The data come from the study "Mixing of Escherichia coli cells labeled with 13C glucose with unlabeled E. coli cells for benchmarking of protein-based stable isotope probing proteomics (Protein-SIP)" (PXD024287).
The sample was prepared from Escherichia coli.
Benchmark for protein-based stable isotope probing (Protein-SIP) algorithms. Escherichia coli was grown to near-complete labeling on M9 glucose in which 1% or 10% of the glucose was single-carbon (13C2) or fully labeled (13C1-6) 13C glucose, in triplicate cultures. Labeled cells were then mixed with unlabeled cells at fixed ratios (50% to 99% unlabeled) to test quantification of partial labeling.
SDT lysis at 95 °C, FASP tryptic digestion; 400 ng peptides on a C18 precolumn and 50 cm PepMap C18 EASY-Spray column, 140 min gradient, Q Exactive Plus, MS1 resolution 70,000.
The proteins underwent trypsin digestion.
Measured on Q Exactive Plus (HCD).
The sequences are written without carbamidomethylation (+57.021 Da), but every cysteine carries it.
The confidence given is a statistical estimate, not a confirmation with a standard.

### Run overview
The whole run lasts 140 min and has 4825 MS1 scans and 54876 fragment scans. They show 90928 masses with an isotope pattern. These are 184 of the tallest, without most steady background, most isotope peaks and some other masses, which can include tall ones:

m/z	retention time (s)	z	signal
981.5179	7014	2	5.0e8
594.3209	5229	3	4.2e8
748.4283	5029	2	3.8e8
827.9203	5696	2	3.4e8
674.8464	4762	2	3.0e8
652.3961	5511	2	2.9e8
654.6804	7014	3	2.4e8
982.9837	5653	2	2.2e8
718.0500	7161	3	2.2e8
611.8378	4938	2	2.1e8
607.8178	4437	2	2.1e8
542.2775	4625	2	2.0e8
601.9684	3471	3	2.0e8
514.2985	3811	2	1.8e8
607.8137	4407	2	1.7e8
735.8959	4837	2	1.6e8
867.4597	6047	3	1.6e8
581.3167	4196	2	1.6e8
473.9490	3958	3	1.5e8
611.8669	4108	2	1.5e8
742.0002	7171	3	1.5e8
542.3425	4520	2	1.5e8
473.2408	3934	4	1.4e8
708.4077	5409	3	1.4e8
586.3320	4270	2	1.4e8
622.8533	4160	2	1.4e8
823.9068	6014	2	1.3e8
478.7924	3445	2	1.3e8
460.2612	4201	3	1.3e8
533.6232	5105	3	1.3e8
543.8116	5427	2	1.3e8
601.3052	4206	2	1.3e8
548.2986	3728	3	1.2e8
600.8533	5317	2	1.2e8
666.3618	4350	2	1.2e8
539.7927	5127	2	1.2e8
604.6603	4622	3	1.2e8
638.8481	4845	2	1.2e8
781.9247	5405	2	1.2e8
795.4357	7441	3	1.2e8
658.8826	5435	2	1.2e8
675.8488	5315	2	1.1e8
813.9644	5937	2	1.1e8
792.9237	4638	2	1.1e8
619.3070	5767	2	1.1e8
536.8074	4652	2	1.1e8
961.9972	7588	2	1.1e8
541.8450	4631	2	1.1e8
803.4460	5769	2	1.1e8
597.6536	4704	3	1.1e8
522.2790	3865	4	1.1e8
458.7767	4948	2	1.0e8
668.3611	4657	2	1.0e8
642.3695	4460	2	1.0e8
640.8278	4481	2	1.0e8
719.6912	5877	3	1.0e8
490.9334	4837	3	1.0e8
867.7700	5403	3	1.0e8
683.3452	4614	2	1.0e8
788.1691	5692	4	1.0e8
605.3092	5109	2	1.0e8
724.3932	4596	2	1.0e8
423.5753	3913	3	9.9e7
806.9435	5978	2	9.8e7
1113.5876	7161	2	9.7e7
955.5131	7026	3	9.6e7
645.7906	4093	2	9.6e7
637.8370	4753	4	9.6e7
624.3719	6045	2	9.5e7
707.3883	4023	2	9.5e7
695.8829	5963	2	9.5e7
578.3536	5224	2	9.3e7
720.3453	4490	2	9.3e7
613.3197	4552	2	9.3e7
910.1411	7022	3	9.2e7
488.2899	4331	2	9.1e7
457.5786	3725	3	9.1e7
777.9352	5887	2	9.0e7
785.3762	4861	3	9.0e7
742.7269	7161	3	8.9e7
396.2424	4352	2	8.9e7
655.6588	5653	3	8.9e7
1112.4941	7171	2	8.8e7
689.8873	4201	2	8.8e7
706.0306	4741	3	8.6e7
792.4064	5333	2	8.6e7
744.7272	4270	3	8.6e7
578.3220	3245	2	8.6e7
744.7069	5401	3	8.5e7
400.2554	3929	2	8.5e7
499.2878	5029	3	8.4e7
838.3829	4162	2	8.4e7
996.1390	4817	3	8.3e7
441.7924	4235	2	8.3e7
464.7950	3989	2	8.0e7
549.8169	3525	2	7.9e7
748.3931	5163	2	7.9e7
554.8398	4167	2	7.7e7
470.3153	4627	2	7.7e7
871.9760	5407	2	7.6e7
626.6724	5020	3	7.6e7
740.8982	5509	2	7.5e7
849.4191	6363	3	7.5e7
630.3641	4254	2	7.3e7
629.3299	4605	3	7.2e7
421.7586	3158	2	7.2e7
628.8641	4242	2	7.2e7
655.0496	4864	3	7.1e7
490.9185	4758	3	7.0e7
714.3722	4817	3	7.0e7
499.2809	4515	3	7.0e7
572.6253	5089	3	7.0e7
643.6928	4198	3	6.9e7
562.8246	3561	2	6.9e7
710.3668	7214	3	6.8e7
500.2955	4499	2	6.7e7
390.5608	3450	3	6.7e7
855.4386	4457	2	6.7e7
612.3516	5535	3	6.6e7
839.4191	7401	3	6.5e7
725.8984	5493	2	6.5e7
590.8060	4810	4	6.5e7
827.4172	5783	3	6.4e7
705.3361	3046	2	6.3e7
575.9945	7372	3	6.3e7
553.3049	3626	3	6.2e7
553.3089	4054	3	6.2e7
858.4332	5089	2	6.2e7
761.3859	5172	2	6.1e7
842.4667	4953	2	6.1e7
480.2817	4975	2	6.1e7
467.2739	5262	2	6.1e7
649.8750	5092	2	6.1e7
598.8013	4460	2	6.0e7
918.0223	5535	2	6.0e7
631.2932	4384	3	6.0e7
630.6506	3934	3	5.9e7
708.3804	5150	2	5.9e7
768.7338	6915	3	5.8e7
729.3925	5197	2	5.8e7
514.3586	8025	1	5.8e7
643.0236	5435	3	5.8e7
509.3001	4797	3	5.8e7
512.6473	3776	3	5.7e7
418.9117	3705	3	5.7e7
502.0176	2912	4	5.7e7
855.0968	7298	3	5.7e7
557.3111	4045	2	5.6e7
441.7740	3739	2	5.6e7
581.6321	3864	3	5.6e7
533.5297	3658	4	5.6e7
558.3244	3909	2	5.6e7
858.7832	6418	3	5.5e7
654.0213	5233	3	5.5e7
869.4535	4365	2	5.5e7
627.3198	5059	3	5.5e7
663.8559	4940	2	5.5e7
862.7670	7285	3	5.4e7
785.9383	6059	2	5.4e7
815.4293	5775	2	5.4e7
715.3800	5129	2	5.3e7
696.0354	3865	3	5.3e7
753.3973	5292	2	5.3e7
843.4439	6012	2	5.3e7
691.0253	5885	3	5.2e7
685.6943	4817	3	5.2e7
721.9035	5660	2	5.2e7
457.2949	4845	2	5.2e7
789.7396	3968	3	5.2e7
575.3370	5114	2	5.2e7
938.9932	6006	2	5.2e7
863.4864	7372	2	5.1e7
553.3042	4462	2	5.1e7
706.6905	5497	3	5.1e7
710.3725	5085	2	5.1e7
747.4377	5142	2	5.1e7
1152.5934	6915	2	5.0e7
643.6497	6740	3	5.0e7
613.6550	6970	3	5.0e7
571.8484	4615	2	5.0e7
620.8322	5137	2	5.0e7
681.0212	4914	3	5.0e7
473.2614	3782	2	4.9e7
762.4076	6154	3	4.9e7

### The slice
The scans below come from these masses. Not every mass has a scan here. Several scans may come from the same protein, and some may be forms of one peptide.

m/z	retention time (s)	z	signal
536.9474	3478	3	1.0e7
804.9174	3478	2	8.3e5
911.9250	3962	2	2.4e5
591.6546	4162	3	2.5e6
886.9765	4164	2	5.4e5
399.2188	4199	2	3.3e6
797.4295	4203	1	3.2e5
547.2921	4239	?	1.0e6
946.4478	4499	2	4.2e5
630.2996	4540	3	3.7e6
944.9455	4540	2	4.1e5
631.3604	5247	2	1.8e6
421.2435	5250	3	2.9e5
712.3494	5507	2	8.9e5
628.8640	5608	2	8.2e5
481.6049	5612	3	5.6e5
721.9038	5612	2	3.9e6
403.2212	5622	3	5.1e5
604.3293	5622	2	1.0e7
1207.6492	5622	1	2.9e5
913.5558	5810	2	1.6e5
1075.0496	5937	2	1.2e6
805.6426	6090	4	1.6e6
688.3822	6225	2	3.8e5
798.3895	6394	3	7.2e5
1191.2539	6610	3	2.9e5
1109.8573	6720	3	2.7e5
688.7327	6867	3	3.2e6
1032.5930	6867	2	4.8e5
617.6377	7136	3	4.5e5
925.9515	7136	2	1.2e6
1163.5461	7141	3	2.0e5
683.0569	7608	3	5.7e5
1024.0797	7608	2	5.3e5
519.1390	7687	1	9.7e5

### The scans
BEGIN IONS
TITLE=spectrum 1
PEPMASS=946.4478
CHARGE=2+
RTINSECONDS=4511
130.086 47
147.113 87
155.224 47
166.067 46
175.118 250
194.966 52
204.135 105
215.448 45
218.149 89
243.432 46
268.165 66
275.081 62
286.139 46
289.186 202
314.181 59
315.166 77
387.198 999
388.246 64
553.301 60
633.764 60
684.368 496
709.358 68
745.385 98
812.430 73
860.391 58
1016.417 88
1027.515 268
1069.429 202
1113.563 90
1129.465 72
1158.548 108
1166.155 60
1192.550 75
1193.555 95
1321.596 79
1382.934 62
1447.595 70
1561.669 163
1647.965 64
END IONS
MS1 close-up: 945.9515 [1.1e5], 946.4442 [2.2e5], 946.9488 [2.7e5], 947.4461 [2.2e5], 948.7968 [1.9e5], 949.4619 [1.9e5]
Putative peptide: ALFEDSAMSQQPTVPDR
Posterior probability: 90%
Fragment assignments:
387.198 y3
684.368 y6
1027.515 y9
175.118 y1
1158.548 y10
812.430 y7

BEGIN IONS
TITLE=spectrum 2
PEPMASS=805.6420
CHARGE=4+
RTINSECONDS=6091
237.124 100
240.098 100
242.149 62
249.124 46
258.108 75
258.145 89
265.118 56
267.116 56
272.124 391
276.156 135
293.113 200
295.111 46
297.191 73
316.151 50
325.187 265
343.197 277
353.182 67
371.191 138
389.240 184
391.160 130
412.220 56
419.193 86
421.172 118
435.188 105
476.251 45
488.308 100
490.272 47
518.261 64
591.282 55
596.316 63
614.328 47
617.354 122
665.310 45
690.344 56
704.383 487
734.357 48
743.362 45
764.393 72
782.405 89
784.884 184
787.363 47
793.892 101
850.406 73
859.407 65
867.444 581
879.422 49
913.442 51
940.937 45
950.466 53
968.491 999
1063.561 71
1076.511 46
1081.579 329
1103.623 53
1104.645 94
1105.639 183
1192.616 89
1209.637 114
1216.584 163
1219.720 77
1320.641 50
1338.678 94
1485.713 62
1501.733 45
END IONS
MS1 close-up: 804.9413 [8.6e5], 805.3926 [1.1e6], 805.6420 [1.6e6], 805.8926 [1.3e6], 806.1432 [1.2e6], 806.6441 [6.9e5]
Putative peptide: VDGVFTADPAKDPTATMYEQLTYSEVLEK as its M+1 isotope
Posterior probability: 99%
Fragment assignments:
968.491 y8
867.444 y7
704.383 y6
272.124 b3
1081.579 y9
343.197 a4
293.113 YE internal
784.884 b16-H2O++
389.240 y3
1216.584 b12
371.191 b4
276.156 y2
617.354 y5
421.172 YEQ internal
1209.637 y10
435.188 FTAD internal
793.892 b16++
488.308 y4
240.098 EQ-H2O internal
237.124 TY-CO internal
1338.678 y11
258.145 y2-H2O
1192.616 y10-NH3
419.193 DGVF internal
258.108 EQ internal
297.191 PAK internal
1063.561 y9-H2O
353.182 b4-H2O
859.407 b17++
518.261 b5
596.316 y10-H2O++
242.149 QL internal
1485.713 b15
265.118 TY internal
690.344 b7
412.220 DPAK internal
267.116 MY-CO internal
316.151 SEV internal
734.357 b15-H2O++
787.363 b8-H2O
249.124 FT internal
295.111 MY internal
940.937 b18++
743.362 b15++
1501.733 y12

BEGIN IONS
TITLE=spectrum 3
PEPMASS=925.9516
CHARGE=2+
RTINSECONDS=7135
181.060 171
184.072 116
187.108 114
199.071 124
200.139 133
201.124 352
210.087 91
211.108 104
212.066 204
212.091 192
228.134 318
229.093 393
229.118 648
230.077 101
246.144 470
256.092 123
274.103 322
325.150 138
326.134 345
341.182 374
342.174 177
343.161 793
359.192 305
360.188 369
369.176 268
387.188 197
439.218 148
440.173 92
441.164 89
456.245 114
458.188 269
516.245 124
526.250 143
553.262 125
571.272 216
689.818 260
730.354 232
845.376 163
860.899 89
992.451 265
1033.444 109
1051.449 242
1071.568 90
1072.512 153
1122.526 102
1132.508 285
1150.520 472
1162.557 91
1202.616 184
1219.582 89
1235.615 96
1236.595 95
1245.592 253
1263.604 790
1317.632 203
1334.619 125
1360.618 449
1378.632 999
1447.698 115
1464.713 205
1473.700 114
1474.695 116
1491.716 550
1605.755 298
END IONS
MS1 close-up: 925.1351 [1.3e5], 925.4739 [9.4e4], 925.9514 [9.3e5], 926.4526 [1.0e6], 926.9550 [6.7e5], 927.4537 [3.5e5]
Putative peptide: ESGLFDMRDVLDLNNL
Posterior probability: 99%
Fragment assignments:
1378.632 b12
343.161 y3-NH3
1263.604 b11
229.118 y2-NH3
1491.716 b13
1150.520 b10
246.144 y2
1360.618 b12-H2O
229.093 NN internal
360.188 y3
274.103 b3
228.134 y2-H2O
359.192 a4
1605.755 b14
1132.508 b10-H2O
369.176 b4-H2O
689.818 b12++
1245.592 b11-H2O
1051.449 b9
571.272 y5-NH3
1464.713 y12
1317.632 y11
387.188 b4
1202.616 y10
342.174 y3-H2O
516.245 b5-H2O
199.071 b2-H2O
256.092 b3-H2O
1474.695 b13-NH3
1447.698 y12-NH3
1473.700 b13-H2O
456.245 y4-NH3
1033.444 b9-H2O
1122.526 a10
1235.615 a11
1071.568 y9

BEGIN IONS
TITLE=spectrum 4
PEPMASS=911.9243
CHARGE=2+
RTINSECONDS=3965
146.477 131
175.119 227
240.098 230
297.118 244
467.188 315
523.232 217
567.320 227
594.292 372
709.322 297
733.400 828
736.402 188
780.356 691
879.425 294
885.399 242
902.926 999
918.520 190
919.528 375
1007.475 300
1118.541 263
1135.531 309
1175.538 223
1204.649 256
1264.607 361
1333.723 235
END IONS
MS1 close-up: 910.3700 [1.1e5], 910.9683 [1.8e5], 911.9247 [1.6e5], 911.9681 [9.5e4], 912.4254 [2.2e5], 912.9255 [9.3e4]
Putative peptide: QQGCTLQQVADASGMTK
Posterior probability: 90%
Fragment assignments:
902.926 parent-H2O++
780.356 y8
594.292 y6
1135.531 y11
1007.475 y10
709.322 y7
879.425 y9
297.118 b3-NH3
240.098 b2-NH3

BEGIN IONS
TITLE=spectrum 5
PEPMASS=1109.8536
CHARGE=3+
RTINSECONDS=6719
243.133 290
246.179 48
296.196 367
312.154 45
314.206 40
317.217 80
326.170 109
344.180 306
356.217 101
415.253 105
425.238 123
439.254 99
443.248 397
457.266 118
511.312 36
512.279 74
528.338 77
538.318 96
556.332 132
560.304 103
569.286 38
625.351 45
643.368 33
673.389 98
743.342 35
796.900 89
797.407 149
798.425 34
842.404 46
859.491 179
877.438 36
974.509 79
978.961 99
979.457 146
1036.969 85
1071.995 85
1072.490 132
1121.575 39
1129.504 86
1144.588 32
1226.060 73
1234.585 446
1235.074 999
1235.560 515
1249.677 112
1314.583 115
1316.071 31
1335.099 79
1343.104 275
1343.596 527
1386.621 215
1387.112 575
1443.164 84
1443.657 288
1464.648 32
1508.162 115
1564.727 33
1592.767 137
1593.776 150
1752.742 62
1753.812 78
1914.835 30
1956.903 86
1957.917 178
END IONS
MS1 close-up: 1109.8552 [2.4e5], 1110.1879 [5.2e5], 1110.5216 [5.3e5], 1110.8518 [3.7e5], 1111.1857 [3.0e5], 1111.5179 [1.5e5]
Putative peptide: VTLELSGCPIDADGFCPMDKFDSVLNEAVK
Posterior probability: 99%
Fragment assignments:
1387.112 y25++ isotope
1343.596 y24++ isotope
1234.585 y22++
443.248 b4
296.196 b3-H2O
344.180 TLE internal
1343.104 y24++
1386.621 y25++
859.491 y8
1957.917 y17 isotope
797.407 y14++ isotope
979.457 y17++ isotope
556.332 b5
1072.490 y19++ isotope
425.238 b4-H2O
457.266 TLEL internal
1314.583 y23++
1249.677 y11
326.170 PID internal
415.253 a4
560.304 y5
356.217 LEL internal
978.961 y17++
673.389 y6
538.318 b5-H2O
796.900 y14++
1956.903 y17
1129.504 y20++
1071.995 y19++
1443.164 y26++
317.217 y3
974.509 y9
528.338 a5
246.179 y2
842.404 b8-H2O
625.351 y11++
314.206 b3
1121.575 y10
643.368 b6

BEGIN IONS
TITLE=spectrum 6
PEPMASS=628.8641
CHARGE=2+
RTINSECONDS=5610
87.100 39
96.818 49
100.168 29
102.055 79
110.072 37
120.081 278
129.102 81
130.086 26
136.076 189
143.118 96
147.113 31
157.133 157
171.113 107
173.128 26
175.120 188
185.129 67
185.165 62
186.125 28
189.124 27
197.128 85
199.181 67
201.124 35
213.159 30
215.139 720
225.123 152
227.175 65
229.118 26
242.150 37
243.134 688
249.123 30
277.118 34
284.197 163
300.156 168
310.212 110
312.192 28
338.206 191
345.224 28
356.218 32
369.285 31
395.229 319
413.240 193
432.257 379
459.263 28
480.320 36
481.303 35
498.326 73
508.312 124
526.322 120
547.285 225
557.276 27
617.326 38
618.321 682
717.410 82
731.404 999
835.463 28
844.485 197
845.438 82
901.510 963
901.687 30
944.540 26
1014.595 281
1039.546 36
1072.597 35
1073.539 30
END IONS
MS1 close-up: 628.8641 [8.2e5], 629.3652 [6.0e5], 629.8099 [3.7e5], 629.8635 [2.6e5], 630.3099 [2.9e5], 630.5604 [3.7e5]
Putative peptide: ELIGLLADSGIR
Posterior probability: 99%
Fragment assignments:
731.404 y7
901.510 y9
215.139 a2
243.134 b2
618.321 y6
432.257 y4
395.229 b4-H2O
1014.595 y10
547.285 y5
844.485 y8
413.240 b4
338.206 b3-H2O
175.120 y1
300.156 LAD internal
284.197 LIG internal
157.133 LA-CO internal
225.123 b2-H2O
508.312 b5-H2O
526.322 b5
171.113 IG internal
143.118 IG-CO internal
102.055 a1
498.326 a5
199.181 LI-CO internal
185.129 LA internal
227.175 LI internal
356.218 b3
345.224 y3

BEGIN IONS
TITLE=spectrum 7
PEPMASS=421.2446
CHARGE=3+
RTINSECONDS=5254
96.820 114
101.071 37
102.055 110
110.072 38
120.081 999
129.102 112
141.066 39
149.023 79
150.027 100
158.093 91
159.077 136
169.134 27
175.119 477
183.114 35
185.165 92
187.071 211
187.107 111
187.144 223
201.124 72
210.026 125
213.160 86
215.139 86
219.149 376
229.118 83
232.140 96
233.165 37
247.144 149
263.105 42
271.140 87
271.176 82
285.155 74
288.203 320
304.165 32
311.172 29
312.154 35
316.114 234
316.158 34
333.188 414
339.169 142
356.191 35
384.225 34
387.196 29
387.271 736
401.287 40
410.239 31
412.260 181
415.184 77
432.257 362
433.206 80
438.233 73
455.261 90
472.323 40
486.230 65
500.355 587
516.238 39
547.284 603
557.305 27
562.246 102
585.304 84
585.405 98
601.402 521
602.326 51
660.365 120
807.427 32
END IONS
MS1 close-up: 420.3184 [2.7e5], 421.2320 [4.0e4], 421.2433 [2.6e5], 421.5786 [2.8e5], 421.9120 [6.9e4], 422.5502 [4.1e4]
Putative peptide: FVGEEVTLVLR
Posterior probability: 99%
Fragment assignments:
120.081 immonium F
387.271 y3
500.355 y4
601.402 y5
175.119 y1
219.149 a2
288.203 y2
316.114 GEE internal
187.144 TL-CO internal
187.071 GE internal
247.144 b2
159.077 GE-CO internal
102.055 immonium E
562.246 b5
185.165 LV-CO internal
158.093 y1-NH3
215.139 TL internal
213.160 LV internal
229.118 EV internal
271.176 y2-NH3
433.206 b4
415.184 VGEE internal
201.124 VT internal
183.114 VT-H2O internal
304.165 b3

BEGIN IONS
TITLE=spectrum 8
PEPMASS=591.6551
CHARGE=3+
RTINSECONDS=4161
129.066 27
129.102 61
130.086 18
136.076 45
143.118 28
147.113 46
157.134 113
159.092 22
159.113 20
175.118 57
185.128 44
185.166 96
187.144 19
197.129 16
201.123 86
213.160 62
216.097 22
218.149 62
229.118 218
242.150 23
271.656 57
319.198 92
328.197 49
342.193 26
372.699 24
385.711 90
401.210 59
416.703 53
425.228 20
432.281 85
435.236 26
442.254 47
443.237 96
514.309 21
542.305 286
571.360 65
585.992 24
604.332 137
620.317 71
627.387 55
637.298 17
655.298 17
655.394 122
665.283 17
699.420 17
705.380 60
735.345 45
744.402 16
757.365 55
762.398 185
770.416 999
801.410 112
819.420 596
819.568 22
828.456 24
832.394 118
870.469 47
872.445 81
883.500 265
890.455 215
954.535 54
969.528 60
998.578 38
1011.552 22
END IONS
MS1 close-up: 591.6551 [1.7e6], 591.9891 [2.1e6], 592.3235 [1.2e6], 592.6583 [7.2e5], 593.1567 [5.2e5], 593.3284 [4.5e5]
Putative peptide: RGQTVLDLAGGTGDLTAK
Posterior probability: 99%
Fragment assignments:
770.416 b7
819.420 y9
542.305 b5
883.500 b8
229.118 LD internal
890.455 y10
762.398 y8
604.332 y6
655.394 b6
157.134 LA-CO internal
801.410 y9-H2O
185.166 VL-CO internal
443.237 b4
319.198 y3
385.711 b7++
201.123 y2-NH3
432.281 y4
872.445 y10-H2O
218.149 y2
213.160 VL internal
129.102 y1-H2O
705.380 y7
401.210 y9-H2O++
271.656 b5++
954.535 b9
328.197 b6++
442.254 b8++
147.113 y1
185.128 LA internal
129.066 AG internal
372.699 y8-H2O++
242.150 LAG internal
1011.552 b10
216.097 GGT internal
514.309 a5
425.228 b4-H2O
130.086 y1-NH3

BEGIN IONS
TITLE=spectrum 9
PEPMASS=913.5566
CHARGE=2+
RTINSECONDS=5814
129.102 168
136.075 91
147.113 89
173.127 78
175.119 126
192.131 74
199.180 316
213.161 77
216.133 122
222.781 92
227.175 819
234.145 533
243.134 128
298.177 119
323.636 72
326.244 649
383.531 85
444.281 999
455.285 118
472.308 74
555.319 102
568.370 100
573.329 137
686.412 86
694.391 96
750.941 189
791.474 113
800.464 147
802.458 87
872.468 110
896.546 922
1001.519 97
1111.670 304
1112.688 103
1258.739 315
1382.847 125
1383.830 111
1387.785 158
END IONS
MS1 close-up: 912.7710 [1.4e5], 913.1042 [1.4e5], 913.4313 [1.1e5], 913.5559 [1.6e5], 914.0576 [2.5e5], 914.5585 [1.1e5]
Putative peptide: LLVLEFSKPIIEPLSK
Posterior probability: 99%
Fragment assignments:
444.281 y4
896.546 y8
227.175 b2
326.244 b3
234.145 y2
199.180 a2
1258.739 y11
1111.670 y10
750.941 y13++
129.102 y1-H2O
1387.785 y12
800.464 y14++
573.329 y5
243.134 LE internal
216.133 y2-H2O
298.177 PLS internal
455.285 LVLE internal
791.474 y14-H2O++
555.319 y5-H2O
568.370 b5
694.391 y12++
147.113 y1
686.412 y6
213.161 LV internal

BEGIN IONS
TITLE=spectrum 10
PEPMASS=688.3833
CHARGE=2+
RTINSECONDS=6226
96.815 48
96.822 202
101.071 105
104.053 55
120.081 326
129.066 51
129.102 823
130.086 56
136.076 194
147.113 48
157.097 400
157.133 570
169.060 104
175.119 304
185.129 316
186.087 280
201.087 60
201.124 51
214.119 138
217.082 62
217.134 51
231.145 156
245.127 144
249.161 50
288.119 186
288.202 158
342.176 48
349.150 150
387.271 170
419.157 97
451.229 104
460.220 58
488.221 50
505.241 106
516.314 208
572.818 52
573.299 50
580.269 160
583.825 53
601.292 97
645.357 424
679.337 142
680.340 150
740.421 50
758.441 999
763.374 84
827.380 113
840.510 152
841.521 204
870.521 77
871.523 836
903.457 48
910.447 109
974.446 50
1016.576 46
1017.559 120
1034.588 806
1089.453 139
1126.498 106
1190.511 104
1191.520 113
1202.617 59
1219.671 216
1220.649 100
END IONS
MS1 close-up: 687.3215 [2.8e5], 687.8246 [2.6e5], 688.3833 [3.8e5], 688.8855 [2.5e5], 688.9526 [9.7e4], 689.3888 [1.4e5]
Putative peptide: GVGQYLLEEVLR
Posterior probability: 99%
Fragment assignments:
758.441 y6
871.523 y7
129.102 a2
1034.588 y8
645.357 y5
157.097 b2
175.119 y1
186.087 GQ internal
1219.671 y10
516.314 y4
136.076 immonium Y
387.271 y3
288.202 y2
349.150 GQY internal
214.119 b3
1017.559 y8-NH3
505.241 b5
101.071 immonium Q
601.292 b6-NH3
572.818 y9-H2O++
342.176 b4
1016.576 y8-H2O

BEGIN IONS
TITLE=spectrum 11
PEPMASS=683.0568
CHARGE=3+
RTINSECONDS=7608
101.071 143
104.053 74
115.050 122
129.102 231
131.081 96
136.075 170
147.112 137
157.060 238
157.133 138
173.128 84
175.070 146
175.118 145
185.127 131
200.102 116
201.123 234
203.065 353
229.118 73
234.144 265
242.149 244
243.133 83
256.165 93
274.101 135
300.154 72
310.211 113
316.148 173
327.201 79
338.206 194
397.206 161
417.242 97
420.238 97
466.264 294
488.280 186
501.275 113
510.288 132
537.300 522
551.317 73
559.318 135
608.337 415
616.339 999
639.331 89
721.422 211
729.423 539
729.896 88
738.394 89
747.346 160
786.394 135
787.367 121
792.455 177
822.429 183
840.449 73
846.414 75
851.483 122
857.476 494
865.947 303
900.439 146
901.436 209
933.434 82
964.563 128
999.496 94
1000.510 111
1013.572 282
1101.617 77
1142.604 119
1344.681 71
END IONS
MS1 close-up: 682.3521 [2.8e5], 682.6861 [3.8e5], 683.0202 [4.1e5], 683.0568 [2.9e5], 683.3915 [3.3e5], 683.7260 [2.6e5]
Putative peptide: [-17.0265]-QLIQAALALEGVQLGAALER
Posterior probability: 99%
Fragment assignments:
616.339 y6
729.423 y7
537.300 b5
857.476 y8
608.337 b6
466.264 b4
1013.572 y10
242.149 IQ internal
721.422 b7
338.206 b3
488.280 y4
792.455 b8
175.118 y1
101.071 immonium Q
157.133 AL-CO internal
559.318 y5
185.127 AL internal
1142.604 y11
200.102 QA internal
310.211 a3
417.242 y3
420.238 y8-H2O++
256.165 AAL internal
243.133 LE internal
327.201 AALA internal
840.449 y8-NH3
300.154 LEG internal
Probable co-eluting peptide: SDLSADINEHLIVELYSK [z=3] - y1 147.112, b2 203.065, y2 234.144, b3 316.148, y3 397.206, y4 510.288, y5 639.331, y6 738.394, y7 851.483, y8 964.563, y9 1101.617

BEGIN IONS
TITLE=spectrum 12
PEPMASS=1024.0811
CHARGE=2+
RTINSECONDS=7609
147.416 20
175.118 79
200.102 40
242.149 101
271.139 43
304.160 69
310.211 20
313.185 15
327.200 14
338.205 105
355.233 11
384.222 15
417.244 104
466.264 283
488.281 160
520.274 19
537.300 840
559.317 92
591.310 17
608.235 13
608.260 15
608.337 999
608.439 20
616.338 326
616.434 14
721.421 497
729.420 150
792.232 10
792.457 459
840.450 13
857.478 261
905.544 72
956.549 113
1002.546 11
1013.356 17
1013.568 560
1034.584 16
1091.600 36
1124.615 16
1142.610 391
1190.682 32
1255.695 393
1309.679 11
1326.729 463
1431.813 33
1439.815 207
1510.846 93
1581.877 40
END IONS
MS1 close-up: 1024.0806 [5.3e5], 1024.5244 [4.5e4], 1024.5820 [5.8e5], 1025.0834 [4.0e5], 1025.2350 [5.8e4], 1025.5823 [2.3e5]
The same neutral mass as scan 11, in a different charge state and at about the same time. Recurring here: scan 11's y3, y4, y5, y6, y7, y8, y10 and y11.
Putative peptide: [-17.0265]-QLIQAALALEGVQLGAALER
Posterior probability: 99%
Fragment assignments:
608.337 b6
537.300 b5
1013.568 y10
721.421 b7
1326.729 y13
792.457 b8
1255.695 y12
1142.610 y11
616.338 y6
466.264 b4
857.478 y8
1439.815 y14
488.281 y4
729.420 y7
956.549 y9
338.205 b3
417.244 y3
242.149 IQ internal
1510.846 y15
559.317 y5
175.118 y1
905.544 b9
304.160 y2
271.139 QAA internal
1581.877 y16
200.102 QA internal
1091.600 b11
1431.813 b14
1190.682 b12
310.211 a3
520.274 b5-NH3
591.310 b6-NH3
1034.584 b10
384.222 IQAA internal
313.185 IQA internal
327.200 AALA internal
840.450 y8-NH3
355.233 LIQ internal

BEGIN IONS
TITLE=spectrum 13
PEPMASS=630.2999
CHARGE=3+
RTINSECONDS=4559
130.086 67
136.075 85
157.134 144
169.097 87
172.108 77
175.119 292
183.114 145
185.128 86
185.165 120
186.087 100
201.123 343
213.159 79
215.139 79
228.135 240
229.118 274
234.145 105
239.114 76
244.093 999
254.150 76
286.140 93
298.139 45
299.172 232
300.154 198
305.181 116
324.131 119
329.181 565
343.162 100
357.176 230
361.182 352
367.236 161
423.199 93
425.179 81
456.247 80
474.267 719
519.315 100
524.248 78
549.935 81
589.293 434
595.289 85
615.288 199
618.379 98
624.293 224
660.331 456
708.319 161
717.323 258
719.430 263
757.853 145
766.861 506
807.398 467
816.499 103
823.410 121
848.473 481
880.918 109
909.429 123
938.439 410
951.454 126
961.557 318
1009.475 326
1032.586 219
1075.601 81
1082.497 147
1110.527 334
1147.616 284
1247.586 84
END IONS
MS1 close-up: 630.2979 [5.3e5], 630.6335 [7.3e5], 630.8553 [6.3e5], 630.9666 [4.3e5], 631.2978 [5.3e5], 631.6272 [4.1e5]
Putative peptide: AGDIVGEHTAMFADIGER
Posterior probability: 99%
Fragment assignments:
244.093 b3
474.267 y4
329.181 a4
766.861 y14++
807.398 y7
660.331 y6
589.293 y5
938.439 y8
361.182 y3
201.123 DI-CO internal
1110.527 y10
1009.475 y9
175.119 y1
229.118 DI internal
717.323 y13++
357.176 b4
624.293 y11++
615.288 b12++
300.154 ADI internal
708.319 b14++
1082.497 b11
757.853 y14-H2O++
951.454 b10
909.429 y17++
823.410 y15++
185.165 IV-CO internal
324.131 GEH internal
880.918 y16++
286.140 GDI internal
423.199 VGEH internal
1247.586 y11
425.179 GEHT internal
456.247 b5
213.159 IV internal
239.114 HT internal

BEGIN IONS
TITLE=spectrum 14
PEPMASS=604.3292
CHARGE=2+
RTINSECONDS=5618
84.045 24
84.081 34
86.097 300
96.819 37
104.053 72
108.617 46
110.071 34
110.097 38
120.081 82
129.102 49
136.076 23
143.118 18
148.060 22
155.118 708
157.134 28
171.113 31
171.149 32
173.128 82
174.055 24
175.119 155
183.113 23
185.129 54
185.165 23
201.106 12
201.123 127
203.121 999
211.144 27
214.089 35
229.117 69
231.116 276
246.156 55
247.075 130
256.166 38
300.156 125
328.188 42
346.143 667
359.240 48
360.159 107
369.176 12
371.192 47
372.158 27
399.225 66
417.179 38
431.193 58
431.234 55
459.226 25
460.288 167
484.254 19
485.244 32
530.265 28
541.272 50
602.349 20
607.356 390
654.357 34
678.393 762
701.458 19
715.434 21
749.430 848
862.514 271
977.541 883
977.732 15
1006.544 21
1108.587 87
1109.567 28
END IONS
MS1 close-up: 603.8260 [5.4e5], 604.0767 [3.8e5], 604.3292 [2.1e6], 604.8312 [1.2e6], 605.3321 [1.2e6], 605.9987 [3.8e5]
Putative peptide: VMDLAAFTLAR
Posterior probability: 99%
Fragment assignments:
203.121 a2
977.541 y9
749.430 y7
678.393 y6
346.143 b3
607.356 y5
86.097 immonium L/I
231.116 b2
862.514 y8
460.288 y4
175.119 y1
247.075 MD internal
201.123 DL-CO internal
300.156 DLA internal
360.159 MDL internal
1108.587 y10
120.081 immonium F
104.053 immonium M
229.117 DL internal
431.193 MDLA internal
246.156 y2
431.234 a4
185.129 LA internal
359.240 y3
371.192 DLAA internal
256.166 LAA internal
530.265 b5
157.134 LA-CO internal
459.226 b4

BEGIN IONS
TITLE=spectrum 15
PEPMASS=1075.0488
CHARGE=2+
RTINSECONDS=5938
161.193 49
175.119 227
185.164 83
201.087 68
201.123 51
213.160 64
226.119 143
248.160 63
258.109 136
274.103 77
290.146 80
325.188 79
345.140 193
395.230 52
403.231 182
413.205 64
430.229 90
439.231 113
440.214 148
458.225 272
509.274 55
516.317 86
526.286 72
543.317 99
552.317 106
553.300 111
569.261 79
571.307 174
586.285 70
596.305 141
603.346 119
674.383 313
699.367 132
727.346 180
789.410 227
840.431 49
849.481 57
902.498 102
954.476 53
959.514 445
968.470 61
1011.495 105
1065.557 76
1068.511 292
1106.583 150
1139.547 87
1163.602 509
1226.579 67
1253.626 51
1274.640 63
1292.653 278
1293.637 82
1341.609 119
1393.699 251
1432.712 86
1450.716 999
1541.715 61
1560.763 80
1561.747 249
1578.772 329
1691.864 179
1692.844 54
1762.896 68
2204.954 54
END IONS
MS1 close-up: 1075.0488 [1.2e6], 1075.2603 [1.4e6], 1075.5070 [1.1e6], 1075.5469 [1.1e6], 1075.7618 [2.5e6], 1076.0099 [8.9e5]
Putative peptide: LSGEALQGTEGFGIDASILDR
Posterior probability: 90%
Fragment assignments:
1450.716 y14
1163.602 y11
959.514 y9
1578.772 y15
674.383 y6
1292.653 y12
458.225 b5
1393.699 y13
1561.747 y15-NH3
789.410 y7
175.119 y1
345.140 SGEA internal
403.231 y3
1691.864 y16
571.307 b6
1106.583 y10
440.214 b5-H2O
258.109 GEA internal
699.367 b7
603.346 y5
553.300 b6-H2O
902.498 y8
543.317 a6
430.229 a5
1432.712 y14-H2O
516.317 y4
1560.763 y15-H2O
290.146 y2
274.103 SGE internal
1762.896 y17
201.087 EA internal
1274.640 y12-H2O
968.470 b10-H2O
201.123 b2

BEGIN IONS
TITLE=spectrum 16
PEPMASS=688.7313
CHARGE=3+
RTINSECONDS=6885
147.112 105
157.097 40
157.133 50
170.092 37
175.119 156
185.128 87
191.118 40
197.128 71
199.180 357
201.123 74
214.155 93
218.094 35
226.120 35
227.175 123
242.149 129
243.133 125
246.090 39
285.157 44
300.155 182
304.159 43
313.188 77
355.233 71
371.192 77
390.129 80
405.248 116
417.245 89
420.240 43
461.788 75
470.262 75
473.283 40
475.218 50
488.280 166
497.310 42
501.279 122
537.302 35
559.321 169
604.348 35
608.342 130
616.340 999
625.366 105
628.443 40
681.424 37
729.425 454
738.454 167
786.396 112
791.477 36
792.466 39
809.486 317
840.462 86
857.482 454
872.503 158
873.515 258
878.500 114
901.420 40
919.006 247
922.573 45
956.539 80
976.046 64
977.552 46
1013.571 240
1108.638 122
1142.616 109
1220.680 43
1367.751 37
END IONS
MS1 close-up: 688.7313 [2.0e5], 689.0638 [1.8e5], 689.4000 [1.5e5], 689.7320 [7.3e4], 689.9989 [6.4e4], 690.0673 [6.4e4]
Compared with scan 11, this peptide measures about 17.02 Da heavier. Recurring here: that scan's y3, y4, y5, y6, y7, y8, y10 and y11. Shifted by that mass: that scan's b3 to 355.233, b6 to 625.366, b7 to 738.454, b8 to 809.486.
Putative peptide: QLIQAALALEGVQLGAALER
Posterior probability: 99%
Fragment assignments:
616.340 y6
729.425 y7
857.482 y8
199.180 LI-CO internal
809.486 b8
1013.571 y10
300.155 LEG internal
559.321 y5
738.454 b7
488.280 y4
175.119 y1
608.342 b6-NH3
242.149 b2
243.133 LE internal
227.175 LI internal
1108.638 b11
1142.616 y11
625.366 b6
214.155 a2
417.245 y3
185.128 AL internal
840.462 y8-NH3
313.188 IQA internal
371.192 ALEG internal
470.262 y9-NH3++
355.233 b3
157.133 AL-CO internal
922.573 b9
285.157 GVQ internal
304.159 y2
420.240 y8-H2O++
157.097 GV internal
792.466 b8-NH3
791.477 b8-H2O
537.302 b5-NH3

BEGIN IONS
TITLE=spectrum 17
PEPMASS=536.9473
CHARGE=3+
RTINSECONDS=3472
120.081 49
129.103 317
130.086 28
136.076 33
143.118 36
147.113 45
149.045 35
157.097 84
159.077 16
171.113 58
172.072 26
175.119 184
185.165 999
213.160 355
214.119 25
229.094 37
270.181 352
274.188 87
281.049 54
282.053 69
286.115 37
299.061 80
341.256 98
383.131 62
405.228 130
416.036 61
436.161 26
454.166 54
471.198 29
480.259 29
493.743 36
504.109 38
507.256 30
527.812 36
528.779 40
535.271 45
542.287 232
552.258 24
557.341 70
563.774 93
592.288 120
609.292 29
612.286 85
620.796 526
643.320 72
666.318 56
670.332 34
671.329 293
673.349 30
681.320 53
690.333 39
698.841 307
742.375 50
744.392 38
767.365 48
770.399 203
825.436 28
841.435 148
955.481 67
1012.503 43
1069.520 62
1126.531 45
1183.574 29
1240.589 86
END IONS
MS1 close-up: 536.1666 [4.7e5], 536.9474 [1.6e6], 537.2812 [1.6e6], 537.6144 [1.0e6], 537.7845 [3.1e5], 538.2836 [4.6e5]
Putative peptide: VIGVGGGGGNAVEHMVR
Posterior probability: 99%
Fragment assignments:
185.165 a2
620.796 y13++
213.160 b2
270.181 b3
129.103 GV-CO internal
698.841 y15++
671.329 y5
542.287 y4
770.399 y6
175.119 y1
841.435 y7
405.228 y3
592.288 y12++
563.774 y11++
274.188 y2
1240.589 y13
612.286 y13-NH3++
157.097 GV internal
955.481 y8
1069.520 y10
171.113 IG internal
535.271 y10++
1012.503 y9
690.333 y15-NH3++
286.115 GGGN internal
229.094 GGN internal
143.118 IG-CO internal
670.332 y14++
1183.574 y12
172.072 GN internal
214.119 GVG internal

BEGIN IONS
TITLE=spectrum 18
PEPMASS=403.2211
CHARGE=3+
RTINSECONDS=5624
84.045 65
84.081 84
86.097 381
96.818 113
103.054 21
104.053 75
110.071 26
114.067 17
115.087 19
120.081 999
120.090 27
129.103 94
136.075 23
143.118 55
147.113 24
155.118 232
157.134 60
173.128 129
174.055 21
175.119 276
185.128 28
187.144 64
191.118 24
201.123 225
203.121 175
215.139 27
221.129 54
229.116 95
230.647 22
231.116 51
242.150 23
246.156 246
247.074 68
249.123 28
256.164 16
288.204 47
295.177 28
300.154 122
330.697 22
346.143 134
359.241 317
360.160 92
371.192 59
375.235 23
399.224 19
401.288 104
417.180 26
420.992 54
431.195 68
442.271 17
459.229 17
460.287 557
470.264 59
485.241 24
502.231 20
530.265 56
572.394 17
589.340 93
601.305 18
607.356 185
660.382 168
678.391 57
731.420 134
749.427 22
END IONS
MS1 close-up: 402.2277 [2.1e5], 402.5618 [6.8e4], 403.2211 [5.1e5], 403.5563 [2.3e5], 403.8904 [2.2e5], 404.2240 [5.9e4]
The same neutral mass as scan 14, in a different charge state and at about the same time. Recurring here: scan 14's b5, y1, y2, y3, y4, y5, y6 and y7.
Putative peptide: VMDLAAFTLAR
Posterior probability: 99%
Fragment assignments:
120.081 immonium F
460.287 y4
86.097 immonium L/I
359.241 y3
175.119 y1
246.156 y2
201.123 DL-CO internal
607.356 y5
203.121 a2
660.382 y6-H2O
346.143 b3
731.420 y7-H2O
300.154 DLA internal
229.116 DL internal
589.340 y5-H2O
360.160 MDL internal
104.053 immonium M
431.195 MDLA internal
247.074 MD internal
187.144 TL-CO internal
157.134 LA-CO internal
371.192 DLAA internal
678.391 y6
530.265 b5
221.129 FT-CO internal
231.116 b2
185.128 LA internal
295.177 y5-H2O++
249.123 FT internal
215.139 TL internal
749.427 y7
230.647 y4++
330.697 y6-H2O++
601.305 b6
459.229 b4
256.164 LAA internal

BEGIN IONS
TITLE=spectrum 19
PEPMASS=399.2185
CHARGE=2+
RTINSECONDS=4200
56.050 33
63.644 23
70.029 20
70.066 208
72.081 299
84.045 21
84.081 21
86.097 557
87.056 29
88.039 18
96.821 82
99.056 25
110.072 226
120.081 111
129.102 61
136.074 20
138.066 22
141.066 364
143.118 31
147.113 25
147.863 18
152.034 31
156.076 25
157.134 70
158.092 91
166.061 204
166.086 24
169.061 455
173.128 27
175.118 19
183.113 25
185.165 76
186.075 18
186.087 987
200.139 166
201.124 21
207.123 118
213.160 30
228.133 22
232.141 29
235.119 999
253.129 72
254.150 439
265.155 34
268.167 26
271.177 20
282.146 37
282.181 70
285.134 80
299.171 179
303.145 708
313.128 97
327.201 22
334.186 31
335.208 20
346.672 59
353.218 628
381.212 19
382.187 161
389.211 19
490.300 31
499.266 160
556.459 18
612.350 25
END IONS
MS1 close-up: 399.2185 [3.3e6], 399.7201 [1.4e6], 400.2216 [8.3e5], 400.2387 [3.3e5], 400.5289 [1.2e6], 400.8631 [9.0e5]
Putative peptide: ANLVPHF
Posterior probability: 90%
Fragment assignments:
235.119 PH internal
186.087 b2
303.145 y2
86.097 immonium L/I
169.061 b2-NH3
72.081 immonium V
110.072 immonium H
70.066 immonium P
299.171 b3
200.139 NL-CO internal
382.187 y3-H2O
499.266 y4
207.123 PH-CO internal
120.081 immonium F
158.092 a2
285.134 y2-H2O
185.165 LV-CO internal
282.146 b3-NH3
334.186 VPH internal
213.160 LV internal
87.056 immonium N
612.350 y5
166.086 y1
327.201 NLV internal
228.133 NL internal
271.177 a3
381.212 b4-NH3

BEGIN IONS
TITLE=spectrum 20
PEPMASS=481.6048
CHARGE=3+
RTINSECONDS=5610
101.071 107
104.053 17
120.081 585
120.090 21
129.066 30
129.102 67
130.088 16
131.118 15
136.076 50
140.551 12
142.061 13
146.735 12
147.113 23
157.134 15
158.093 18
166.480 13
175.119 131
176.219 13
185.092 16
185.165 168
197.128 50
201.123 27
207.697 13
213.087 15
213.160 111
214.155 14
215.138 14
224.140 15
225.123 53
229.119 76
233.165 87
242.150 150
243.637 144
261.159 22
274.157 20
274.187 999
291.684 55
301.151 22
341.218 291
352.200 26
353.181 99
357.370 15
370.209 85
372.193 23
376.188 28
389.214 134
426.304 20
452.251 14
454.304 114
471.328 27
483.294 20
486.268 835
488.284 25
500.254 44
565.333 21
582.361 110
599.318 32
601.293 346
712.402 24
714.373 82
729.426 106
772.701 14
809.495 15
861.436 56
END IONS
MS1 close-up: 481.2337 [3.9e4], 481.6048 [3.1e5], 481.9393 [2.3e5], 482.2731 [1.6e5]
Putative peptide: VLQLQFIDPDVR
Posterior probability: 99%
Fragment assignments:
274.187 y2
486.268 y4
120.081 immonium F
601.293 y5
341.218 b3
185.165 a2
242.150 LQ internal
243.637 y4++
389.214 y3
175.119 y1
454.304 b4
213.160 b2
582.361 b5
101.071 immonium Q
729.426 b6
233.165 FI-CO internal
370.209 QLQ internal
714.373 y6
229.119 ID internal
376.188 FID internal
201.123 ID-CO internal
712.402 b6-NH3
261.159 FI internal
301.151 y5++
565.333 b5-NH3
483.294 LQLQ internal
426.304 a4
158.093 y1-NH3
185.092 DP-CO internal
213.087 DP internal
214.155 LQ-CO internal

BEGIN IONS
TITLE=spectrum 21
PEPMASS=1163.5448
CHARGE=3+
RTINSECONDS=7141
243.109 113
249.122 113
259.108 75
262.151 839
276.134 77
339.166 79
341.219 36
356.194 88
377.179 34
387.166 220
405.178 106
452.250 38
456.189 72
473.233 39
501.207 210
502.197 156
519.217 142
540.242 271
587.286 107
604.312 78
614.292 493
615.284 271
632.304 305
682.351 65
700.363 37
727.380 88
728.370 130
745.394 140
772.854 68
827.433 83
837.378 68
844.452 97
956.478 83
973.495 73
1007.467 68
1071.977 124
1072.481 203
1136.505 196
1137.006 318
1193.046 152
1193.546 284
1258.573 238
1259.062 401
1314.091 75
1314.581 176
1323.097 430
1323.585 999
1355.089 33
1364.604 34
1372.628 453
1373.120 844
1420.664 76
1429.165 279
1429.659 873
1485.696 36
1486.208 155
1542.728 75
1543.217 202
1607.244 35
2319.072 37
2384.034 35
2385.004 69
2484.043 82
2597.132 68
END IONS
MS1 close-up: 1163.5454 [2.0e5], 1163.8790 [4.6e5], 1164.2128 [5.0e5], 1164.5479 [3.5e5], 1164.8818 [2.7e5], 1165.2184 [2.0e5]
Putative peptide: EFQNLLVEMLEENNIEFVRVEEEDYDSR
Posterior probability: 90%
Fragment assignments:
1429.659 y23++ isotope
1373.120 y22++ isotope
262.151 y2
614.292 b5-H2O
1372.628 y22++
1323.097 y21++
1137.006 y18++ isotope
632.304 b5
1193.546 y19++ isotope
1429.165 y23++
615.284 b5-NH3
540.242 y4
1258.573 y20++
387.166 b3-H2O
501.207 b4-H2O
1072.481 y17++ isotope
1543.217 y25++ isotope
1136.505 y18++
1314.581 y21-NH3++
502.197 b4-NH3
1193.046 y19++
519.217 b4
745.394 b6
728.370 b6-NH3
1071.977 y17++
243.109 QN internal
249.122 a2
405.178 b3
844.452 b7
727.380 b6-H2O
356.194 QNL internal
827.433 b7-NH3
956.478 b8-NH3
604.312 a5
276.134 FQ internal
1420.664 y23-NH3++
1542.728 y25++
259.108 b2-H2O
1314.091 y21-H2O++
973.495 b8
1007.467 y16++
1485.696 y24++
341.219 NLL internal
377.179 y3

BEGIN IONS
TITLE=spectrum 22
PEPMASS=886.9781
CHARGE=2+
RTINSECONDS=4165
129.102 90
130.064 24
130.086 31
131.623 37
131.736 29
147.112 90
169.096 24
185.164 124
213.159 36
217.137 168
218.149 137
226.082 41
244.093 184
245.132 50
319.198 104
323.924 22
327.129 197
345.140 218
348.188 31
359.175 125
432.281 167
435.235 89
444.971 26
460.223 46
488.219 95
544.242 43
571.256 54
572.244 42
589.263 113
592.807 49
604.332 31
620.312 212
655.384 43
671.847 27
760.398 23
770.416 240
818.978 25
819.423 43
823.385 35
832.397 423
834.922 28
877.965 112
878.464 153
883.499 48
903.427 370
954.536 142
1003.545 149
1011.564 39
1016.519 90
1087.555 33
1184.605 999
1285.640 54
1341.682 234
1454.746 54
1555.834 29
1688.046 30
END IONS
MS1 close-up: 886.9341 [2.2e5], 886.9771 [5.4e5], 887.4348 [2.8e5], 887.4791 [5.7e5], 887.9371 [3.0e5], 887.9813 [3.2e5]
Same neutral mass as scan 8, in a different charge state and at about the same time. Recurring here: scan 8's b9, b10, y1, y2, y3, y4, y6 and y9.
Putative peptide: RGQTVLDLAGGTGDLTAK
Posterior probability: 99%
Fragment assignments:
770.416 b7
1341.682 b14
432.281 y4
878.464 parent-NH3++
1003.545 y11
954.536 b9
218.149 y2
877.965 parent-H2O++
319.198 y3
147.112 y1
129.102 y1-H2O
1454.746 b15
883.499 b8
655.384 b6
819.423 y9
1011.564 b10
604.332 y6
130.086 y1-NH3
1555.834 b16

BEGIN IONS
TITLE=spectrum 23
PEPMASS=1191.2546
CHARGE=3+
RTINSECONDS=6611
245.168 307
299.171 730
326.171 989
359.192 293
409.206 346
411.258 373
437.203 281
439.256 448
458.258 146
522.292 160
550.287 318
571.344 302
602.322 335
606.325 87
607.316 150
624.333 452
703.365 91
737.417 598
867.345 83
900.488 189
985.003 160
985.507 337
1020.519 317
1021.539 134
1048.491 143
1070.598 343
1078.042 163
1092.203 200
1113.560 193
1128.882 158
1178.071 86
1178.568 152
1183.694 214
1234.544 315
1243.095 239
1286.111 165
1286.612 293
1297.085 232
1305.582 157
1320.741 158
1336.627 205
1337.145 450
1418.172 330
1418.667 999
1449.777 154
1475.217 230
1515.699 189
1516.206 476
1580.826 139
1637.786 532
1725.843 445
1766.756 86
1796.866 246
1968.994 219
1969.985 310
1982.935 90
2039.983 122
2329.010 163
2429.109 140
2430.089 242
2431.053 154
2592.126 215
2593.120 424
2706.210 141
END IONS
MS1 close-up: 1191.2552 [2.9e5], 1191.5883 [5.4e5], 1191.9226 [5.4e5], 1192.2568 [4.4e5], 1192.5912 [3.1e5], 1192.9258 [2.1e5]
Putative peptide: GIQPDLIYTSEEADAPQYMEHLGIETVLVDPK
Posterior probability: 99%
Fragment assignments:
1418.667 y25++ isotope
326.171 PDL internal
299.171 b3
737.417 b7
624.333 b6
439.256 PDLI internal
1070.598 y10
985.507 y17++ isotope
1418.172 y25++
1020.519 y18++
1969.985 y17 isotope
571.344 y5
1286.612 y23++ isotope
359.192 y3
1968.994 y17
1183.694 y11
1336.627 b24++
1113.560 y20++
900.488 b8
1515.699 b14-NH3
1286.111 y23++
1078.042 y19++
985.003 y17++
1320.741 y12
1449.777 y13
1178.568 y21++ isotope
607.316 b6-NH3
458.258 y4
1580.826 y14
703.365 PDLIYT internal
606.325 b6-H2O
1178.071 y21++

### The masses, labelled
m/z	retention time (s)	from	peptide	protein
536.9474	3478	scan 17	VIGVGGGGGNAVEHMVR	ftsZ
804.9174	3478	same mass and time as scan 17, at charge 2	VIGVGGGGGNAVEHMVR	ftsZ
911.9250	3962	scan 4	QQGCTLQQVADASGMTK	nadR
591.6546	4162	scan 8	RGQTVLDLAGGTGDLTAK	ubiE
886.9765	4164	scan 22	RGQTVLDLAGGTGDLTAK	ubiE
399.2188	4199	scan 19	ANLVPHF	rimP
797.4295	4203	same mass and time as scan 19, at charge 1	ANLVPHF	rimP
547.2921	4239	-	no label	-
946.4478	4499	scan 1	ALFEDSAMSQQPTVPDR	nadR
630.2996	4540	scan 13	AGDIVGEHTAMFADIGER	dapB
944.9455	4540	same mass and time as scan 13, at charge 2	AGDIVGEHTAMFADIGER	dapB
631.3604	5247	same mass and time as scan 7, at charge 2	FVGEEVTLVLR	rimP
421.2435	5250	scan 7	FVGEEVTLVLR	rimP
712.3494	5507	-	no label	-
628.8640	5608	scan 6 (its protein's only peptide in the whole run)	ELIGLLADSGIR	waaC (rests on one peptide)
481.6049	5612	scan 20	VLQLQFIDPDVR	ycfP
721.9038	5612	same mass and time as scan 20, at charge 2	VLQLQFIDPDVR	ycfP
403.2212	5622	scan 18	VMDLAAFTLAR	pyrH
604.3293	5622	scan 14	VMDLAAFTLAR	pyrH
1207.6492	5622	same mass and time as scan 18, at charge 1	VMDLAAFTLAR	pyrH
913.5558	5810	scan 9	LLVLEFSKPIIEPLSK	ubiE
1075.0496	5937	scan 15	LSGEALQGTEGFGIDASILDR	pyrH
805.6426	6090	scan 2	VDGVFTADPAKDPTATMYEQLTYSEVLEK as its M+1 isotope	pyrH
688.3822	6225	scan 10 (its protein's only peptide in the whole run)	GVGQYLLEEVLR	panZ (rests on one peptide)
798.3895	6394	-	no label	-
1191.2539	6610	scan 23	GIQPDLIYTSEEADAPQYMEHLGIETVLVDPK	nadR
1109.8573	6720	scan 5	VTLELSGCPIDADGFCPMDKFDSVLNEAVK	agp
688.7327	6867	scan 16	QLIQAALALEGVQLGAALER	dapB
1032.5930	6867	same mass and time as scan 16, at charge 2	QLIQAALALEGVQLGAALER	dapB
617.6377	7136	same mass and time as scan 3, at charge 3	ESGLFDMRDVLDLNNL	dapB
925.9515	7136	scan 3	ESGLFDMRDVLDLNNL	dapB
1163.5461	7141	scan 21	EFQNLLVEMLEENNIEFVRVEEEDYDSR	nadR
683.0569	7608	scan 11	[-17.0265]-QLIQAALALEGVQLGAALER	dapB
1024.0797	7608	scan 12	[-17.0265]-QLIQAALALEGVQLGAALER	dapB
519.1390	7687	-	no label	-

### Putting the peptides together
- Scans 1, 4, 21 and 23: 4 peptides of Trifunctional NAD biosynthesis/regulator protein NadR (nadR, P27278). These scans cover residues 13-29, 107-123, 169-200 and 367-394 of its 410 residues.
- Scans 2, 14, 15 and 18: 3 peptides of Uridylate kinase (pyrH, P0A7F1). These scans cover residues 16-36, 167-195 and 199-209 of its 241 residues.
- Scans 3, 11, 12, 13 and 16: 3 peptides of 4-hydroxy-tetrahydrodipicolinate reductase (dapB, P04036). These scans cover residues 20-39, 213-230 and 258-273 of its 273 residues.
- Scans 7 and 19: 2 peptides of Ribosome maturation factor RimP (rimP, P0A8B0). These scans cover residues 96-106 and 146-152 of its 152 residues.
- Scans 8, 9 and 22: 2 peptides of Ubiquinone/menaquinone biosynthesis C-methyltransferase UbiE (ubiE, P0A888). These scans cover residues 63-80 and 166-181 of its 251 residues.